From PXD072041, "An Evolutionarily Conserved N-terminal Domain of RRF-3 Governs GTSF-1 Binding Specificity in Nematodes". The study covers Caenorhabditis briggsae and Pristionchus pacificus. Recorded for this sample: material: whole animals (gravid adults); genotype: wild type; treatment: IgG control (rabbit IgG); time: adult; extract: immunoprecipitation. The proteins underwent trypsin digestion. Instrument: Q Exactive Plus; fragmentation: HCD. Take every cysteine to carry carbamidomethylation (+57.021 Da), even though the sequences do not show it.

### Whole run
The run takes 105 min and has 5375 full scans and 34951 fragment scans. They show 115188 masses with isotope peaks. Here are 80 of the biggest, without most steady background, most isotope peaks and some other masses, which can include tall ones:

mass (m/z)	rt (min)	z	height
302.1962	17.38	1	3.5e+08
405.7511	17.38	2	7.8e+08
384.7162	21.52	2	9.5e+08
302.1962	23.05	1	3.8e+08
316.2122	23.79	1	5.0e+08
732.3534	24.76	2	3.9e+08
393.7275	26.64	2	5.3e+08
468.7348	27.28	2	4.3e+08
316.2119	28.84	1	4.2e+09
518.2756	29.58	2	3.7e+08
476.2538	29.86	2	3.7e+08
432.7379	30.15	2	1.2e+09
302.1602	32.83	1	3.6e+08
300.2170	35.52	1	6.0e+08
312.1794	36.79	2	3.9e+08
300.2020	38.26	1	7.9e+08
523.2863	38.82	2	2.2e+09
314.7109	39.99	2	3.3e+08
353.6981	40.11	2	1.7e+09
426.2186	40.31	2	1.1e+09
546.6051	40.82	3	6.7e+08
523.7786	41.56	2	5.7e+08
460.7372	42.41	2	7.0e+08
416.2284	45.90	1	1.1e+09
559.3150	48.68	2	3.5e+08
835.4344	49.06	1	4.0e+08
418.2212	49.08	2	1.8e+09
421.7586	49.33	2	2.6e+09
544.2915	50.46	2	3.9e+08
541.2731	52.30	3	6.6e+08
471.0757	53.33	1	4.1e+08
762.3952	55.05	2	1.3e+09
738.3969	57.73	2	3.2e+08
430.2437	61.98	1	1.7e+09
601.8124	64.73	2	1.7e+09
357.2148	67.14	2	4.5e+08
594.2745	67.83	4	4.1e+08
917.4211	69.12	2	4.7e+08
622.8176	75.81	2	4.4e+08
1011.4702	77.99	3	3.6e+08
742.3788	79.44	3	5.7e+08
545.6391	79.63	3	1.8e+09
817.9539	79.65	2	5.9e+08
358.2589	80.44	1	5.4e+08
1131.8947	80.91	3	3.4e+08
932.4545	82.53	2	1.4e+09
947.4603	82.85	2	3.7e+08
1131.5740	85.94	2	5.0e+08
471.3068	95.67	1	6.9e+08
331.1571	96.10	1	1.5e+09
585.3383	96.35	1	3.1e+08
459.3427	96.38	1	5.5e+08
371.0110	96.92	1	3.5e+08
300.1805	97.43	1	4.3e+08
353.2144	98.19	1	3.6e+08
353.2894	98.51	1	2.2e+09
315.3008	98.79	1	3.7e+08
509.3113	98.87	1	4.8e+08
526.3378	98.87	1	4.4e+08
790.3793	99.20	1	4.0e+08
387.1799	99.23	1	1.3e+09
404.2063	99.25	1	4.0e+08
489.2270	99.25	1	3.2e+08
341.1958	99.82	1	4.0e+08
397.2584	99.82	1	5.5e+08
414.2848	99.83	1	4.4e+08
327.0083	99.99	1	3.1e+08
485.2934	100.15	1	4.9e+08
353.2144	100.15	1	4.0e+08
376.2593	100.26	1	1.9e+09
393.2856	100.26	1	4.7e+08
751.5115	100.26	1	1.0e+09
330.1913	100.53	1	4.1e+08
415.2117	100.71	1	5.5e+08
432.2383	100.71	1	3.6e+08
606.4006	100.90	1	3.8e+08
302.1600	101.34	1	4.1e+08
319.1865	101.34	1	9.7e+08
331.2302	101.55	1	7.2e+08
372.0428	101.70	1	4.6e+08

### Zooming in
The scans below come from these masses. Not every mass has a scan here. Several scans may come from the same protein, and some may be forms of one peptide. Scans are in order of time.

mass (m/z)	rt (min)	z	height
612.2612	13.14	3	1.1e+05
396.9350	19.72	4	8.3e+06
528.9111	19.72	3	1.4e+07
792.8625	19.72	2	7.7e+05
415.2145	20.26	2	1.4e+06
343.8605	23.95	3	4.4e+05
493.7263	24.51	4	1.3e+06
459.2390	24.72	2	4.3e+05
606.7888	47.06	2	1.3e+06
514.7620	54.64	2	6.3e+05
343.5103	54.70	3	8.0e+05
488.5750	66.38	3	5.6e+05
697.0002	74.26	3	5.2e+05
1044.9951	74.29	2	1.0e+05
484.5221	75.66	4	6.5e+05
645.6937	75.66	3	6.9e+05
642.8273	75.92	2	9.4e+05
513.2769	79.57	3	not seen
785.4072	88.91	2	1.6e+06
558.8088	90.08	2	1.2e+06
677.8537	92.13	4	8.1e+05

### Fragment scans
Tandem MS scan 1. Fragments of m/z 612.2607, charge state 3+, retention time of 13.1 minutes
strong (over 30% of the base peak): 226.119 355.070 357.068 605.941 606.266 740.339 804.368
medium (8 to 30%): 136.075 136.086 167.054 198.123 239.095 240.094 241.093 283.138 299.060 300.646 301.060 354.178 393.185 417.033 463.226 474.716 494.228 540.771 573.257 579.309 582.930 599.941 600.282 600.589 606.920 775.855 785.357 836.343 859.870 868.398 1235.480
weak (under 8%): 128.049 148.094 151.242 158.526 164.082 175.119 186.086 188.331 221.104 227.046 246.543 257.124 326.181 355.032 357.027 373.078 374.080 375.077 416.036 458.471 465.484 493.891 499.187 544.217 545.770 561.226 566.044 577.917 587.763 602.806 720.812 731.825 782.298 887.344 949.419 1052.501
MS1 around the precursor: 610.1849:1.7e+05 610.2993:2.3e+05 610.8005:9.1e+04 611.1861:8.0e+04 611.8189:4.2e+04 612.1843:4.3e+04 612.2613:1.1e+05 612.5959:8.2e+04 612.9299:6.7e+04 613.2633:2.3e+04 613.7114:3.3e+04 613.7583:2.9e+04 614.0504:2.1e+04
Peak annotations: y1 +R 175.119, y5 463.226, y6 +H 600.282, y6^2 300.646, y8 +GQ 785.357, y8^2 393.185, y9^2 +Y 474.716, y15^2 720.812, y18^2 +GSS 836.343, b1 +(+26)-H 164.082, b2 +G 221.104, b10 887.344, b13 +YGQ 1235.480, b9-H2O 782.298, a1 136.086, precursor-H2O^3 606.266, imm(Y) 136.075
What it could be:
- (+26)-HGSSSGSSSSYGQHGSGSR (doubtful, 35%)
Source protein: Hornerin (HRNR, Q86YZ3, Homo sapiens), a common contaminant, if the peptide is right

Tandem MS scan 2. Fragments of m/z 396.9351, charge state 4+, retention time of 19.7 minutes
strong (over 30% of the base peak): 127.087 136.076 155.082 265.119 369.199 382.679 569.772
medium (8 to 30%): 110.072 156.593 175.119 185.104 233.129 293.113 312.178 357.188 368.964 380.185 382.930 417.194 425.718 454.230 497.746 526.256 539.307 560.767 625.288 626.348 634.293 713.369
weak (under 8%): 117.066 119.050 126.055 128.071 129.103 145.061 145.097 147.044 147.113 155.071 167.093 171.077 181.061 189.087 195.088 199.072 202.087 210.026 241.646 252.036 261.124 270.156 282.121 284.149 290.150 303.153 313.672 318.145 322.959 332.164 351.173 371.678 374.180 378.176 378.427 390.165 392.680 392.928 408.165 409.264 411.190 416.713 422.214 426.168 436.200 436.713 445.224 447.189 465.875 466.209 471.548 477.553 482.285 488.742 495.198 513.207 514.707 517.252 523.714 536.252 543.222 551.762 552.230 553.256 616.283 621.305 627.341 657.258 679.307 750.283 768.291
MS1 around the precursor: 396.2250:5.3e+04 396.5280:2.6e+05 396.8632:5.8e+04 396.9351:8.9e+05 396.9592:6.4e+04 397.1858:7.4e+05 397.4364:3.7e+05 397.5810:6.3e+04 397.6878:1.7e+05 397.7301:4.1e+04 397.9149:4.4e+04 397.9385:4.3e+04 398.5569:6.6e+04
Peak annotations: y1 +R 175.119, y2 +H 312.178, y2^2 156.593, y3 +G 369.199, y3^2 185.104, y4 +L 482.285, y4^2 241.646, y5 +G 539.307, y5^2 270.156, y6^2 +S 313.672, y7 +S 713.369, y7^2 357.188, y8^2 +H 425.718, y8^3 284.149, y9^2 +G 454.230, y9^3 303.153, y10^2 +S 497.746, y10^3 332.164, y11^2 +G 526.256, y11^3 351.173, y12^2 +S 569.772, y12^3 380.185, y13^2 +E 634.293, y14^3 +Y 477.553, y15^4 +P 382.679, b2 +GP 155.082, b3 +Y 318.145, b4 +E 447.189, b11^2 523.714, b12^2 +G 552.230, y8-H2O^2 416.713, y9-H2O^2 445.224, y10-H2O^2 488.742, y11-H2O^2 517.252, y12-H2O^2 560.767, y13-H2O^2 625.288, b11-H2O^2 514.707, b12-H2O^2 543.222, a2 127.087, a3 290.150, precursor-NH3^4 392.680, int(SG-CO) 117.066, int(SG) 145.061, int(GH-CO) 167.093, int(GH) 195.088, int(PY-CO) 233.129, int(PY) 261.124, int(YE-CO) 265.119, int(SGH) 282.121, int(YE) 293.113, int(PYE) 390.165, imm(H) 110.072, imm(Y) 136.076, y15^4 iso1 382.930, precursor-NH3^4 iso1 392.928
What it could be:
- GPYESGSGHSSGLGHR (confident, 99%)
Source protein: Hornerin (HRNR, Q86YZ3, Homo sapiens), a common contaminant

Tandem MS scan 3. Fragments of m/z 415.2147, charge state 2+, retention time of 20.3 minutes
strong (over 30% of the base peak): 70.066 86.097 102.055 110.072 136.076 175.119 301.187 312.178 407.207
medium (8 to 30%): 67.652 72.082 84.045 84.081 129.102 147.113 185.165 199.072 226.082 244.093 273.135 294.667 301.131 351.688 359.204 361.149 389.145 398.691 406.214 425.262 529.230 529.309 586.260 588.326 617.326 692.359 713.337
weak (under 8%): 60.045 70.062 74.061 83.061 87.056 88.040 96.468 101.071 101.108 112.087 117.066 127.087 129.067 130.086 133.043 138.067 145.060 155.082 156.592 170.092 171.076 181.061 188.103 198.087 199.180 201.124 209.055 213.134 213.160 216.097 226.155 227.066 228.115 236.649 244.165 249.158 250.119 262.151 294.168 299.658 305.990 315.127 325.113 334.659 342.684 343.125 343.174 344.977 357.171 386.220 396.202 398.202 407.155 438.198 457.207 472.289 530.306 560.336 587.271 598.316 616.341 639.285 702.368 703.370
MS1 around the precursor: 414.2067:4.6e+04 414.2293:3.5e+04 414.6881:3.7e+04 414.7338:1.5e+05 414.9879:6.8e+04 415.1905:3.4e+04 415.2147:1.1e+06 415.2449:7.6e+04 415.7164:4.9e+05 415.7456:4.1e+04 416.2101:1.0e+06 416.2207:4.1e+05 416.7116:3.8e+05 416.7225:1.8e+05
Peak annotations: y1 +K 147.113, y2 +P 244.165, y3 +G 301.187, y6 +YID 692.359, b2 +HY 301.131, b5 +IDG 586.260, y1-H2O 129.102, y1-NH3 130.086, y2-H2O 226.155, y4-H2O 398.202, b3-H2O 396.202, a2 273.135, a3 386.220, imm(P) 70.066, imm(K-NH3) 84.081, imm(L/I) 86.097, imm(D) 88.040, imm(K) 101.108, imm(H) 110.072, imm(Y) 136.076
What it could be:
- HYIDGPK (fairly confident, 95%)
Source protein: Adipocyte plasma membrane-associated protein (WBGene00097708, A0A2A6BZB6, Pristionchus pacificus)

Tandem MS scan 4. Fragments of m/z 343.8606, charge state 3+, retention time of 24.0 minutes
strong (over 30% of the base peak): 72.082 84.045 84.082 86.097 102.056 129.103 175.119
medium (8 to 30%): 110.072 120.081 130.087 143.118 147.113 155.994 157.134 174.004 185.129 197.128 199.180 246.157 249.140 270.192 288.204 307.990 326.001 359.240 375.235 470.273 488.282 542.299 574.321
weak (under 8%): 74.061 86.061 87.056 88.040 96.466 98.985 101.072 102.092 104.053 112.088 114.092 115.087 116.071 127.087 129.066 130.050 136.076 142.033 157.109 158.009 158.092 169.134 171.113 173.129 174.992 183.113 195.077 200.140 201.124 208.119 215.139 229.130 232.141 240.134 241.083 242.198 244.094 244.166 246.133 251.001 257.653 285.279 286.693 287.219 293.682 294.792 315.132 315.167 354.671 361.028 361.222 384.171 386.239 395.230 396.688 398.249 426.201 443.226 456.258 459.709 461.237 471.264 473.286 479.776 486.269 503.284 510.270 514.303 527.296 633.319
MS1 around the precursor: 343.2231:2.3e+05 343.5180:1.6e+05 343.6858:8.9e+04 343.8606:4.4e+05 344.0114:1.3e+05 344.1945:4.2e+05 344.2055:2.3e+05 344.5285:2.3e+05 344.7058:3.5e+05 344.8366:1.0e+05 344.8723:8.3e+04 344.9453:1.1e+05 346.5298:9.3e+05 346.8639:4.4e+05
Peak annotations: y1 +R 175.119, y2 +A 246.157, y3 +L 359.240, y4 +E 488.282, y8^2 479.776, b2 +AK 200.140, b3 +D 315.167, b4 +Q 443.226, b5 +V 542.299, y1-H2O 157.109, y1-NH3 158.092, y2-NH3 229.130, y4-H2O 470.273, b2-NH3 183.113, b4-NH3 426.201, a5 514.303, imm(V) 72.082, imm(E-H2O) 84.045, imm(K-NH3) 84.082, imm(L/I) 86.097, imm(D) 88.040, imm(Q) 101.072, imm(E) 102.056, imm(R-NH3) 112.088
What it could be:
- AKDQVELAR (confident, 98%)
Source protein: non-specific serine/threonine protein kinase (WBGene00103395, A0A2A6BIK3, Pristionchus pacificus)

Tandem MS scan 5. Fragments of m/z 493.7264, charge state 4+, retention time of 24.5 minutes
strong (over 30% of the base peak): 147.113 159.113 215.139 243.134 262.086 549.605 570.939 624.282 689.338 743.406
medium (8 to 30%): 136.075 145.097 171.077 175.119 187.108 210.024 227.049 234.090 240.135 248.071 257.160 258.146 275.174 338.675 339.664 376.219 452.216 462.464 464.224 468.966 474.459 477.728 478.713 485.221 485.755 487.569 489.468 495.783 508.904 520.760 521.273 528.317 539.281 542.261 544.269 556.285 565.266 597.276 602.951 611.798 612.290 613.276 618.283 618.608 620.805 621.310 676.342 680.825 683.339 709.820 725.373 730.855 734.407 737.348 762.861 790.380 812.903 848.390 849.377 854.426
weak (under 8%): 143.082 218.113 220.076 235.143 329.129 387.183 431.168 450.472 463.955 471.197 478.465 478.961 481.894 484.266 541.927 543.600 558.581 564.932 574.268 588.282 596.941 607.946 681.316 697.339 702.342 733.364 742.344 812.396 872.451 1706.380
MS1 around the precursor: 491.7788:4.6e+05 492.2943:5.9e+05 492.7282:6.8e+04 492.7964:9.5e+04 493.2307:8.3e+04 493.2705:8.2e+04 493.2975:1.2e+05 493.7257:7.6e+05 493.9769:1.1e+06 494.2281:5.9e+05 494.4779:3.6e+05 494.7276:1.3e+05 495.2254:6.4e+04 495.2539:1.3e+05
Peak annotations: no ion series assigned
What it could be: no peptide assigned

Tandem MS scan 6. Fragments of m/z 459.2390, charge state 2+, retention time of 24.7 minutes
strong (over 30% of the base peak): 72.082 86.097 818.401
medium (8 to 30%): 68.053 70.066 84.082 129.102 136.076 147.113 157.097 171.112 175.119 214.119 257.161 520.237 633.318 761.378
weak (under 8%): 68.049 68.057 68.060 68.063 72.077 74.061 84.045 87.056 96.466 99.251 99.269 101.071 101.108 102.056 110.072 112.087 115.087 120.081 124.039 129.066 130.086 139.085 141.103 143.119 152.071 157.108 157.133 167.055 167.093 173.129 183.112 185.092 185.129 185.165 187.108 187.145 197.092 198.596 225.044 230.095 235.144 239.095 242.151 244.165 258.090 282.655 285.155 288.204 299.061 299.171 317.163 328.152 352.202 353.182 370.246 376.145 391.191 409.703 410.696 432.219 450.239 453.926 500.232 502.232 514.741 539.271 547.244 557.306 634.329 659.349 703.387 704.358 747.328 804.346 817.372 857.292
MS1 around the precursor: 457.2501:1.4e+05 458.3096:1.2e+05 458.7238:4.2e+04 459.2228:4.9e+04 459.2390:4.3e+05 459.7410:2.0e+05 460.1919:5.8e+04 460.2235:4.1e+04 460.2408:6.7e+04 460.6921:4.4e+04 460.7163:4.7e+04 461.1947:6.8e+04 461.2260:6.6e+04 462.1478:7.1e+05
Peak annotations: y1 +R 175.119, y3 +SE 391.191, y4 +E 520.237, y5 +I 633.318, y5^2 317.163, y6 +A 704.358, y7 +G 761.378, y8 +G 818.401, y8^2 409.703, b2 +VG 157.097, b3 +G 214.119, b4 +A 285.155, y1-H2O 157.108, b2-H2O 139.085, a2 129.102, a4 257.161, int(GA-CO) 101.071, int(GA) 129.066, int(AI-CO) 157.133, int(AI) 185.129, int(GAI) 242.151, int(GGAI) 299.171, imm(V) 72.082, imm(E-H2O) 84.045, imm(L/I) 86.097, imm(E) 102.056, imm(R-NH3) 112.087
What it could be:
- VGGAIESER (confident, 99%)
Source protein: Uncharacterized protein (WBGene00274426, A0A2A6BNS3, Pristionchus pacificus)

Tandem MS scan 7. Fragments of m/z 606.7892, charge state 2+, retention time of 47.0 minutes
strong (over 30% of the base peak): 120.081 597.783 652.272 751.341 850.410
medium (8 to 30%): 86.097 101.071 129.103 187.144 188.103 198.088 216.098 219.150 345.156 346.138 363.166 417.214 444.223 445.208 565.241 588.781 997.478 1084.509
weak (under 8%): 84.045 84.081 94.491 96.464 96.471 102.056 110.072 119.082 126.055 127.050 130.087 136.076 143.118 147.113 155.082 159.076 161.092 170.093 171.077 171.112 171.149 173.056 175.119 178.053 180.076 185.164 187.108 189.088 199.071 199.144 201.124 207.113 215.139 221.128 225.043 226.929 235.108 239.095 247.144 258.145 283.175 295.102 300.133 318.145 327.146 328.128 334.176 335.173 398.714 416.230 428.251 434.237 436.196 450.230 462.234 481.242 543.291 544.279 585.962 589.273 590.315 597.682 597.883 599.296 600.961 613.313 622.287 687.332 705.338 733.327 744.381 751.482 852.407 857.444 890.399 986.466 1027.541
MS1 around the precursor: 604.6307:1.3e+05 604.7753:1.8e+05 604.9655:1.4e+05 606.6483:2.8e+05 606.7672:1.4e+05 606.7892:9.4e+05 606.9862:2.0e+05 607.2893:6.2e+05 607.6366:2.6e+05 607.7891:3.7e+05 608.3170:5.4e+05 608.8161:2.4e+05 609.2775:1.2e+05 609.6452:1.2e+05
Peak annotations: y1 +R 175.119, y3 +CT 436.196, y4 +E 565.241, y5 +S 652.272, y6 +V 751.341, y7 +V 850.410, y8 +F 997.478, y9 +S 1084.509, b2 +QS 216.098, b3 +F 363.166, b4 +V 462.234, y6-H2O 733.327, b2-H2O 198.088, b2-NH3 199.071, b3-H2O 345.156, b3-NH3 346.138, b4-H2O 444.223, b4-NH3 445.208, b5-H2O 543.291, b5-NH3 544.279, a1 101.071, a2 188.103, a3 335.173, a4 434.237, precursor-H2O^2 597.783, int(VV-CO) 171.149, int(VS) 187.108, int(VV) 199.144, int(SF-CO) 207.113, int(FV-CO) 219.150, int(SF) 235.108, int(FV) 247.144, int(SFV) 334.176, imm(E-H2O) 84.045, imm(E) 102.056, imm(F) 120.081
What it could be:
- QSFVVSECTR (confident, 99%)
Source protein: Adipocyte plasma membrane-associated protein (WBGene00097708, A0A2A6BZB6, Pristionchus pacificus)

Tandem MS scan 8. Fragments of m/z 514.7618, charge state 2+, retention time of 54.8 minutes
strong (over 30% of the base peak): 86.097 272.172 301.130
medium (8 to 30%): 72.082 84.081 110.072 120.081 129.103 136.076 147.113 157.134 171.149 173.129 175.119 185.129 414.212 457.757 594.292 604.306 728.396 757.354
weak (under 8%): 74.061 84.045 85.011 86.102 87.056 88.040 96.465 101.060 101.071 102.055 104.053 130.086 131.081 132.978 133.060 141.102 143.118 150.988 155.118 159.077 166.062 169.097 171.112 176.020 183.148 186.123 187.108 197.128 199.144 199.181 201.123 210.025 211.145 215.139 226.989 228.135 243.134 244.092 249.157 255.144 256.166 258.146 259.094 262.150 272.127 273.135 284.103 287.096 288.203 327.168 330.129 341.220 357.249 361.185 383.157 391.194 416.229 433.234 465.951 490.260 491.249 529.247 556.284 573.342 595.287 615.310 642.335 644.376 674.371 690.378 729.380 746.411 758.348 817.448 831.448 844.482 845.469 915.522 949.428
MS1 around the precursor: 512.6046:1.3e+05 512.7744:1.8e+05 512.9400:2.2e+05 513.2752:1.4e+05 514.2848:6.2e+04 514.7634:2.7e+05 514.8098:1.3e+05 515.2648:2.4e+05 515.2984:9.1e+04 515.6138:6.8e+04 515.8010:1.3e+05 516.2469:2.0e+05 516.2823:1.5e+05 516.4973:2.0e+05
Peak annotations: y1 +R 175.119, y2 +P 272.172, y5 +DLD 615.310, y6 +I 728.396, y7^2 +H 433.234, b2 +YH 301.130, b3 +I 414.212, b4 +D 529.247, b5 +L 642.335, b6 +D 757.354, y2-NH3 255.144, a2 273.135, imm(L/I) 86.097, imm(D) 88.040, imm(H) 110.072, imm(Y) 136.076
What it could be:
- YHIDLDPR (confident, 99%)
Source protein: non-specific serine/threonine protein kinase (WBGene00103395, A0A2A6BIK3, Pristionchus pacificus)

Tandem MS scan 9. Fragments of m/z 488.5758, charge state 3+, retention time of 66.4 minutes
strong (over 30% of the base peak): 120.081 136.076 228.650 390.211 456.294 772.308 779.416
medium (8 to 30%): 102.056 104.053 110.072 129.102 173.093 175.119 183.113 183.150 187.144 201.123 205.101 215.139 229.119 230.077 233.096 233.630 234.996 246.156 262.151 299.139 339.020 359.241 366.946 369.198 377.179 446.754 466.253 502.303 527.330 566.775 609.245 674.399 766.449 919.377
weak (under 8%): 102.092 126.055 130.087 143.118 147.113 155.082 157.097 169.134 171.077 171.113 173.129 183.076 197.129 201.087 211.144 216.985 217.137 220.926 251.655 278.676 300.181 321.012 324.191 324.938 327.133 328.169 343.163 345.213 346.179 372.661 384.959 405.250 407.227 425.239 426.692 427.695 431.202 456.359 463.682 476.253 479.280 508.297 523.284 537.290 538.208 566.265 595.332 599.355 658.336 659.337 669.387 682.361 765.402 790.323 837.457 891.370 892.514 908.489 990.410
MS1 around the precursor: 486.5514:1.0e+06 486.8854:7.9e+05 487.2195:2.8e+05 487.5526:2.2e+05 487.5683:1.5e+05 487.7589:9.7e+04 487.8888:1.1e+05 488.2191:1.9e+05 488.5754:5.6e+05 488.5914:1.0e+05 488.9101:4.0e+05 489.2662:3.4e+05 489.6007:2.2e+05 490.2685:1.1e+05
Peak annotations: y1 +R 175.119, y2 +A 246.156, y3 +L 359.241, y4 +P 456.294, y4^2 228.650, y5 +A 527.330, y6 +F 674.399, y7 +Y 837.457, y9^2 +HA 523.284, b2 +EA 201.087, b7 790.323, b2-H2O 183.076, b5-H2O 538.208, b6-H2O 609.245, b7-H2O 772.308, b8-H2O 919.377, b9-H2O 990.410, a1 102.056, a2 173.093, int(PL-CO) 183.150, int(PL) 211.144, imm(M) 104.053, imm(H) 110.072, imm(F) 120.081, imm(Y) 136.076
What it could be:
- EAMSHAYFAPLAR (confident, 99%)
Source protein: non-specific serine/threonine protein kinase (WBGene00103395, A0A2A6BIK3, Pristionchus pacificus)

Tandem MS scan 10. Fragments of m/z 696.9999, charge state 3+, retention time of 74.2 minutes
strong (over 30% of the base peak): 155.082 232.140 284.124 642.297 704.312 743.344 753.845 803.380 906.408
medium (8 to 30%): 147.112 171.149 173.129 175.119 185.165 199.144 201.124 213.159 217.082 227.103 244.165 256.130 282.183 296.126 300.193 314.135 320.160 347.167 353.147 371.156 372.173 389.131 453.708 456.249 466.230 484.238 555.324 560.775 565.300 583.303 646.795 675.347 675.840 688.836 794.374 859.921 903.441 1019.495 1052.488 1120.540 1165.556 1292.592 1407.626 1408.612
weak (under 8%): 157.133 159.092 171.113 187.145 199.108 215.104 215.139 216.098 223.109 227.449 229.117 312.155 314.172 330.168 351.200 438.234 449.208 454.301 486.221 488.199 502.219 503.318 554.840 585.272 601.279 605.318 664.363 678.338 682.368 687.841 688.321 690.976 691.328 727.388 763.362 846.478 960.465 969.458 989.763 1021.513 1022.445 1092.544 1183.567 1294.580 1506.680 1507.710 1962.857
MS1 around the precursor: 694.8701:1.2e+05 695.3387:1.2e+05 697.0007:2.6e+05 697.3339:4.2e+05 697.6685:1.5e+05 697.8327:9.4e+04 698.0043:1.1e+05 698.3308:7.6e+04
Peak annotations: y1 +R 175.119, y2 +G 232.140, y3 +D 347.167, y5 +TH 585.272, y6 +G 642.297, y7 +T 743.344, y7^2 372.173, y8 +Y 906.408, y8^2 453.708, y9 +I 1019.495, y10 +T 1120.540, y10^2 560.775, y12 +GD 1292.592, y12^2 646.795, y13 +D 1407.626, y13^2 704.312, y14 +V 1506.680, y14^2 753.845, y15^2 +V 803.380, y16^2 +L 859.921, y17^2 +S 903.441, b2 +GP 155.082, b3 +E 284.124, b4 +S 371.156, b5 +L 484.238, b6 +V 583.303, b10 969.458, y15-H2O^2 794.374, b4-H2O 353.147, b5-H2O 466.230, b6-H2O 565.300, b7-H2O 664.363, b11-H2O 1052.488, a3 256.130, a5 456.249, precursor-NH3^3 691.328, int(VV-CO) 171.149, int(SL-CO) 173.129, int(LV-CO) 185.165, int(TI-CO) 187.145, int(PE-CO) 199.108, int(VV) 199.144, int(SL) 201.124, int(LV) 213.159, int(VD) 215.104, int(TI) 215.139, int(ES) 217.082, int(PE) 227.103, int(SLV-H2O) 282.183, int(PES-H2O) 296.126, int(SLV) 300.193, int(ESL-H2O) 312.155, int(PES) 314.135, int(VVD) 314.172, int(ESL) 330.168, int(DGDT) 389.131
What it could be:
- GPESLVVDGDTIYTGTHDGR (confident, 99%)
Source protein: Adipocyte plasma membrane-associated protein (WBGene00097708, A0A2A6BZB6, Pristionchus pacificus)

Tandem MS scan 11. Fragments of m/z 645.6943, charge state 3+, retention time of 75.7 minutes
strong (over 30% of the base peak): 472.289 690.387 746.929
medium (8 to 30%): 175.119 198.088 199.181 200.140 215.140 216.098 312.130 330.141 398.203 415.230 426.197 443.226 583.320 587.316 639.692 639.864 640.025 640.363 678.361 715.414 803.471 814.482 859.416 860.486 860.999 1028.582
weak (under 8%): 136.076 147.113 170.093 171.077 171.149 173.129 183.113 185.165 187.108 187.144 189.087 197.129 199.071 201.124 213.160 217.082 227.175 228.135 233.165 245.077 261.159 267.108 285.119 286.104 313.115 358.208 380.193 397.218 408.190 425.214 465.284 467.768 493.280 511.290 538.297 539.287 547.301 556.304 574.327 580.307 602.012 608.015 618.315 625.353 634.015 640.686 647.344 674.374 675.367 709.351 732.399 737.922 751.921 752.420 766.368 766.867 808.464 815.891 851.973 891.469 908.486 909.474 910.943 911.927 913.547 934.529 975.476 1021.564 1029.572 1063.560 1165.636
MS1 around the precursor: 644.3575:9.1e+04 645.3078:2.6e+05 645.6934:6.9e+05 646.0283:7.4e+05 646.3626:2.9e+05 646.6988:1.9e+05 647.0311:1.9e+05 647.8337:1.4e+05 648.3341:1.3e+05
Peak annotations: y1 +R 175.119, y4 +PIS 472.289, y5 +D 587.316, y6 +K 715.414, y6^2 358.208, y7 +V 814.482, y8 +V 913.547, y9 +D 1028.582, y10 +H 1165.636, y10^2 583.320, y11^2 +L 639.864, y12^2 +T 690.387, y13^2 +I 746.929, y14^2 +I 803.471, y15^2 +N 860.486, b3 +GGT 216.098, b4 +N 330.141, b5 +I 443.226, b6 +I 556.304, b14^2 732.399, y4-NH3^2 228.135, y13-H2O^2 737.922, y15-NH3^2 851.973, b3-H2O 198.088, b4-H2O 312.130, b4-NH3 313.115, b5-H2O 425.214, b5-NH3 426.197, b6-H2O 538.297, b6-NH3 539.287, a5 415.230, precursor-H2O^3 639.692, precursor-NH3^3 640.025, int(IS-CO) 173.129, int(IS-H2O) 183.113, int(IT-CO) 187.144, int(IT-H2O) 197.129, int(II-CO) 199.181, int(IS) 201.124, int(IT) 215.140, int(II) 227.175, int(ITLH) 465.284, precursor-NH3^3 iso1 640.363
What it could be:
- GGTNIITLHDVVKDPISR (confident, 99%)
Source protein: non-specific serine/threonine protein kinase (WBGene00103395, A0A2A6BIK3, Pristionchus pacificus)

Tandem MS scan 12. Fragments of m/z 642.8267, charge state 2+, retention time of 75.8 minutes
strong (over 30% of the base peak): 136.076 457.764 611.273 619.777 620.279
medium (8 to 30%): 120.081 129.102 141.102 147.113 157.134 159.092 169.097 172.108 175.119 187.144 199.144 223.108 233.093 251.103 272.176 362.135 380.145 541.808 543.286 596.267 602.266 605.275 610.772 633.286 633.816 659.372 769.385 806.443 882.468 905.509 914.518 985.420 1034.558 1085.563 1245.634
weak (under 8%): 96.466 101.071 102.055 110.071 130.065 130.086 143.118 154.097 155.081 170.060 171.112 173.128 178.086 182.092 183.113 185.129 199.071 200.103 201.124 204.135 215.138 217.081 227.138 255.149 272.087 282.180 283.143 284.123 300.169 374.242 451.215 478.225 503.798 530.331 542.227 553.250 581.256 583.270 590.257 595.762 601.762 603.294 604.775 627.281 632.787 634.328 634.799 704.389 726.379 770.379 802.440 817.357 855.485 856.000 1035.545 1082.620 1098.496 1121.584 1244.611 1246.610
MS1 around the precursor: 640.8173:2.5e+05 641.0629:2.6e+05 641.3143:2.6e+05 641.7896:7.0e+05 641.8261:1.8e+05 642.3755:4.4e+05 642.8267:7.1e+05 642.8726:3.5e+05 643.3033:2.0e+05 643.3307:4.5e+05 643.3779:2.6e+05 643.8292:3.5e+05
Peak annotations: y1 +K 147.113, y3 +NL 374.242, y5 +GV 530.331, y6 +E 659.372, y7 +F 806.443, y8 +V 905.509, y9 +E 1034.558, y10 +S 1121.584, b2 +YS 251.103, b3 +E 380.145, y1-H2O 129.102, y1-NH3 130.086, b2-H2O 233.093, b3-H2O 362.135, a2 223.108, precursor-H2O^2 633.816, imm(E) 102.055, imm(F) 120.081, imm(Y) 136.076
What it could be:
- YSEVFEGVNLK (confident, 99%)
Source protein: non-specific serine/threonine protein kinase (WBGene00103395, A0A2A6BIK3, Pristionchus pacificus)

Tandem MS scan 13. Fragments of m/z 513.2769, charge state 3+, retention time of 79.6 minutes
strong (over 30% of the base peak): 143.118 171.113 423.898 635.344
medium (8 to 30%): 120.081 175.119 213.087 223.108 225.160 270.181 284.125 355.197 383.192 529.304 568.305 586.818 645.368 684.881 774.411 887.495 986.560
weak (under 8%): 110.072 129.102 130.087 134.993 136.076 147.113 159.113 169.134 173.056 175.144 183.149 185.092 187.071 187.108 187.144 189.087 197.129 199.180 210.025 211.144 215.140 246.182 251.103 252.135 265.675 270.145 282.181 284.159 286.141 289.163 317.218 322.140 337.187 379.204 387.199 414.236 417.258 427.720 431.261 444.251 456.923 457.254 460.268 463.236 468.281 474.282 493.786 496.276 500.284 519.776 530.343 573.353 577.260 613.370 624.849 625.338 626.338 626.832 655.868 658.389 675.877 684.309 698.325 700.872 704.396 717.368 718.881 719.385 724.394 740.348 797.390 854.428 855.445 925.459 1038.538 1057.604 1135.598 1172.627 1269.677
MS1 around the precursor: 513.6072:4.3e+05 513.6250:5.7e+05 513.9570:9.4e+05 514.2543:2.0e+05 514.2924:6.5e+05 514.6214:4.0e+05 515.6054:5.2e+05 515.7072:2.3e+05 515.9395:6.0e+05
Peak annotations: y1 +R 175.119, y3 +PD 387.199, y4 +L 500.284, y5 +I 613.370, b2 +GL 171.113, b7 698.325, b8 +V 797.390, b9 +Q 925.459, b9^2 463.236, b10 +I 1038.538, b10^2 519.776, b12^2 +LP 624.849, y6-NH3 724.394, a2 143.118, imm(H) 110.072, imm(F) 120.081
What it could be:
- GLHFAN(deam)GVQILPDR (fairly confident, 90%)
Source protein: Adipocyte plasma membrane-associated protein (WBGene00097708, A0A2A6BZB6, Pristionchus pacificus)

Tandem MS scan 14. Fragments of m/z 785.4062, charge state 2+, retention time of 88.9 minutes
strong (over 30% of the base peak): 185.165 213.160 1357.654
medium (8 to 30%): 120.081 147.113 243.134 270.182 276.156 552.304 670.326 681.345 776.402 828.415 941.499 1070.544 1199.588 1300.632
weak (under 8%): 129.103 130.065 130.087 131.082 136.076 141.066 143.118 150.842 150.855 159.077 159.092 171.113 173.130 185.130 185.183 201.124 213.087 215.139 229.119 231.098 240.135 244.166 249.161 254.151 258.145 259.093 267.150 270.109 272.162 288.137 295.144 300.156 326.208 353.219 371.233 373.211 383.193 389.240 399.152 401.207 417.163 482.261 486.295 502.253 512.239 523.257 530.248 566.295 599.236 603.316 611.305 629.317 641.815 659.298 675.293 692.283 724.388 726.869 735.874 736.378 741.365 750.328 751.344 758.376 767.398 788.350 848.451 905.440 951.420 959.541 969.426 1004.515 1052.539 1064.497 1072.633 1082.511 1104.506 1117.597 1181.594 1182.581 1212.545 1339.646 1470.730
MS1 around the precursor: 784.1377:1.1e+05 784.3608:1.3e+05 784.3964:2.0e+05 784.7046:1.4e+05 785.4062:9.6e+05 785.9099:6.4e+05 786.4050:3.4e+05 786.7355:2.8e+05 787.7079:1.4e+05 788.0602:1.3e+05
Peak annotations: y1 +K 147.113, y2 +E 276.156, y3 +I 389.240, y4 +Y 552.304, y5 +E 681.345, y6 +F 828.415, y7 +L 941.499, y8 +E 1070.544, y9 +E 1199.588, y10 +T 1300.632, y11 +G 1357.654, y12 +L 1470.730, y12^2 735.874, b2 +VL 213.160, b3 +G 270.182, b4 +T 371.233, b6 +EE 629.317, y1-H2O 129.103, y1-NH3 130.087, y2-H2O 258.145, y8-H2O 1052.539, y10-H2O^2 641.815, y11-H2O 1339.646, y11-H2O^2 670.326, y12-H2O^2 726.869, b4-H2O 353.219, b5-H2O 482.261, b6-H2O 611.305, b7-H2O 724.388, a2 185.165, precursor-H2O^2 776.402, int(GT-CO) 131.082, int(GT-H2O) 141.066, int(LG-CO) 143.118, int(GT) 159.077, int(LG) 171.113, int(TE-H2O) 213.087, int(EL-CO) 215.139, int(TE) 231.098, int(EL) 243.134, int(LGT-H2O) 254.151, int(EE) 259.093, int(LGT) 272.162, int(LGTE) 401.207, int(GTEE) 417.163, imm(F) 120.081, imm(Y) 136.076, y12^2 iso1 736.378
What it could be:
- VLGTEELFEYIEK (confident, 99%)
Source protein: non-specific serine/threonine protein kinase (WBGene00103395, A0A2A6BIK3, Pristionchus pacificus)

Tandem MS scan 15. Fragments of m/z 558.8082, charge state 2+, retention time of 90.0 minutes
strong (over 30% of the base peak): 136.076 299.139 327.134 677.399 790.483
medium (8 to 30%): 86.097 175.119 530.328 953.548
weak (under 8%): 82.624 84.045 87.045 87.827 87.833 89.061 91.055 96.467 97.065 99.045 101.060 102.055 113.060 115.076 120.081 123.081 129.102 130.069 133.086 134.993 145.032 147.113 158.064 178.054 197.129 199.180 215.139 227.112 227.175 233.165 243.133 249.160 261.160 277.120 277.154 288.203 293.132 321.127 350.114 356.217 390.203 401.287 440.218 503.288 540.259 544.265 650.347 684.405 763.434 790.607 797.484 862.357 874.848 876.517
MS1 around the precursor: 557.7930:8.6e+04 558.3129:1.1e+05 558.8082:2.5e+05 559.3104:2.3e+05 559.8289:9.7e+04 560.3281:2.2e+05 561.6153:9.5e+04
Peak annotations: y1 +R 175.119, y2 +L 288.203, y3 +L 401.287, y4 +E 530.328, y5 +F 677.399, y6 +L 790.483, y7 +Y 953.548, b2 +YY 327.134, b3 +L 440.218, a2 299.139, int(LL-CO) 199.180, int(EL-CO) 215.139, int(LL) 227.175, int(LF-CO) 233.165, int(EL) 243.133, int(YL-CO) 249.160, int(LF) 261.160, int(FE) 277.120, int(YL) 277.154, int(ELL) 356.217, int(LFE) 390.203, int(LFEL) 503.288, imm(E-H2O) 84.045, imm(L/I) 86.097, imm(E) 102.055, imm(F) 120.081, imm(Y) 136.076
What it could be:
- YYLFELLR (confident, 99%)
Source protein: non-specific serine/threonine protein kinase (WBGene00103395, A0A2A6BIK3, Pristionchus pacificus)

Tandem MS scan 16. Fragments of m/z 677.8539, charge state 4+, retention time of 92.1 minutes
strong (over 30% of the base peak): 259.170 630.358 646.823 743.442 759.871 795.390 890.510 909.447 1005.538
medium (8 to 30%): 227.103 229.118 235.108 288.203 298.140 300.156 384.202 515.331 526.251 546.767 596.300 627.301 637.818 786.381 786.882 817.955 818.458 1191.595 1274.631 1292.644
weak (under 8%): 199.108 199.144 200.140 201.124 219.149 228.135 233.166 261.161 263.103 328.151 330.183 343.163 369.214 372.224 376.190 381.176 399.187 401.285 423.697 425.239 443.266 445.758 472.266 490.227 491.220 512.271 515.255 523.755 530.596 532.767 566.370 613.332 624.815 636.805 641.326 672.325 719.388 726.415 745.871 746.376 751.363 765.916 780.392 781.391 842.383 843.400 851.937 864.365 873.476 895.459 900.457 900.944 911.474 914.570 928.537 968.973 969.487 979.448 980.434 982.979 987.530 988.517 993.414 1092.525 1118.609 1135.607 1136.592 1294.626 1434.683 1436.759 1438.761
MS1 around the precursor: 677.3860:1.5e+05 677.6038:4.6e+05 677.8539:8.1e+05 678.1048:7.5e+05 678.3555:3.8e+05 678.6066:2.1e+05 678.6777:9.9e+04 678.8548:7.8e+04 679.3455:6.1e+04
Peak annotations: y2 +LR 288.203, y3 +L 401.285, y4 +N 515.331, y5 +D 630.358, y6 +L 743.442, y6^2 372.224, y7 +F 890.510, y7^2 445.758, y8 +D 1005.538, b3 +FVH 384.202, b7 842.383, b8 +H 979.448, b8^2 490.227, b9 +L 1092.525, b9^2 546.767, b10 +V 1191.595, b10^2 596.300, b11 +T 1292.644, b11^2 646.823, b13^2 +PE 759.871, b14^2 +A 795.390, b14^3 530.596, b15^2 +L 851.937, b16^2 +D 909.447, b17^2 +F 982.979, y5-NH3 613.332, y6-NH3 726.415, y7-NH3 873.476, y8-H2O 987.530, y8-NH3 988.517, b11-H2O 1274.631, b11-H2O^2 637.818, b13-NH3^2 751.363, b14-H2O^2 786.381, b14-NH3^2 786.882, a2 219.149, int(TP) 199.108, int(NL-CO) 200.140, int(VT) 201.124, int(PE) 227.103, int(NL) 228.135, int(LD) 229.118, int(FL-CO) 233.166, int(DF-CO) 235.108, int(FL) 261.161, int(DF) 263.103, int(PEA) 298.140, int(ALD) 300.156, int(TPE) 328.151, int(LDN) 343.163, int(LDF) 376.190, int(TPEA) 399.187, int(PEALD) 526.251
What it could be:
- FVHSENQHLVTPEALDFLDNLLR with an M+1 precursor (confident, 99%)
Source protein: non-specific serine/threonine protein kinase (WBGene00103395, A0A2A6BIK3, Pristionchus pacificus)

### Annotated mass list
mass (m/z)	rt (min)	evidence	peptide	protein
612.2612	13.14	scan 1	(+26)-HGSSSGSSSSYGQHGSGSR (only a guess)	HRNR of Homo sapiens, a contaminant, if the peptide is right
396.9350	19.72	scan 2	GPYESGSGHSSGLGHR	HRNR of Homo sapiens, a contaminant
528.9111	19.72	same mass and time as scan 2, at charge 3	GPYESGSGHSSGLGHR	HRNR of Homo sapiens, a contaminant
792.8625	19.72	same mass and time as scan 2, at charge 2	GPYESGSGHSSGLGHR	HRNR of Homo sapiens, a contaminant
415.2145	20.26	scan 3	HYIDGPK	Adipocyte plasma membrane-associated protein (A0A2A6BZB6)
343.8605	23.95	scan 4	AKDQVELAR	non-specific serine/threonine protein kinase (A0A2A6BIK3)
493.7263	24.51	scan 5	unknown	-
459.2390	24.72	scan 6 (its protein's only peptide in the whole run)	VGGAIESER	Uncharacterized protein (A0A2A6BNS3) (rests on one peptide)
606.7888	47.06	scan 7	QSFVVSECTR	Adipocyte plasma membrane-associated protein (A0A2A6BZB6)
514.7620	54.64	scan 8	YHIDLDPR	non-specific serine/threonine protein kinase (A0A2A6BIK3)
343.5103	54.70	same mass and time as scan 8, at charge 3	YHIDLDPR	non-specific serine/threonine protein kinase (A0A2A6BIK3)
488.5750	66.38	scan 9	EAMSHAYFAPLAR	non-specific serine/threonine protein kinase (A0A2A6BIK3)
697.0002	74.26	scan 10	GPESLVVDGDTIYTGTHDGR	Adipocyte plasma membrane-associated protein (A0A2A6BZB6)
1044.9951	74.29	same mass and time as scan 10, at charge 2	GPESLVVDGDTIYTGTHDGR	Adipocyte plasma membrane-associated protein (A0A2A6BZB6)
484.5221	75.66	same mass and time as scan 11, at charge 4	GGTNIITLHDVVKDPISR	non-specific serine/threonine protein kinase (A0A2A6BIK3)
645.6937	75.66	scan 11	GGTNIITLHDVVKDPISR	non-specific serine/threonine protein kinase (A0A2A6BIK3)
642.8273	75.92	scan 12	YSEVFEGVNLK	non-specific serine/threonine protein kinase (A0A2A6BIK3)
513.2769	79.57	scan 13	GLHFAN(deam)GVQILPDR	Adipocyte plasma membrane-associated protein (A0A2A6BZB6)
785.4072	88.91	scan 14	VLGTEELFEYIEK	non-specific serine/threonine protein kinase (A0A2A6BIK3)
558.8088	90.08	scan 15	YYLFELLR	non-specific serine/threonine protein kinase (A0A2A6BIK3)
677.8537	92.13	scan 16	FVHSENQHLVTPEALDFLDNLLR with an M+1 precursor	non-specific serine/threonine protein kinase (A0A2A6BIK3)

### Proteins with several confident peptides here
- Scans 3, 7, 10 and 13: 4 peptides of Adipocyte plasma membrane-associated protein (WBGene00097708, A0A2A6BZB6, Pristionchus pacificus). These scans cover residues 432-451, 557-580 and 586-592 of its 720 residues.
- Scans 4, 8, 9, 11, 12, 14, 15 and 16: 8 peptides of non-specific serine/threonine protein kinase (WBGene00103395, A0A2A6BIK3, Pristionchus pacificus). These scans cover residues 71-81, 111-128, 156-163, 178-198, 214-236, 247-259 and 314-322 of its 531 residues.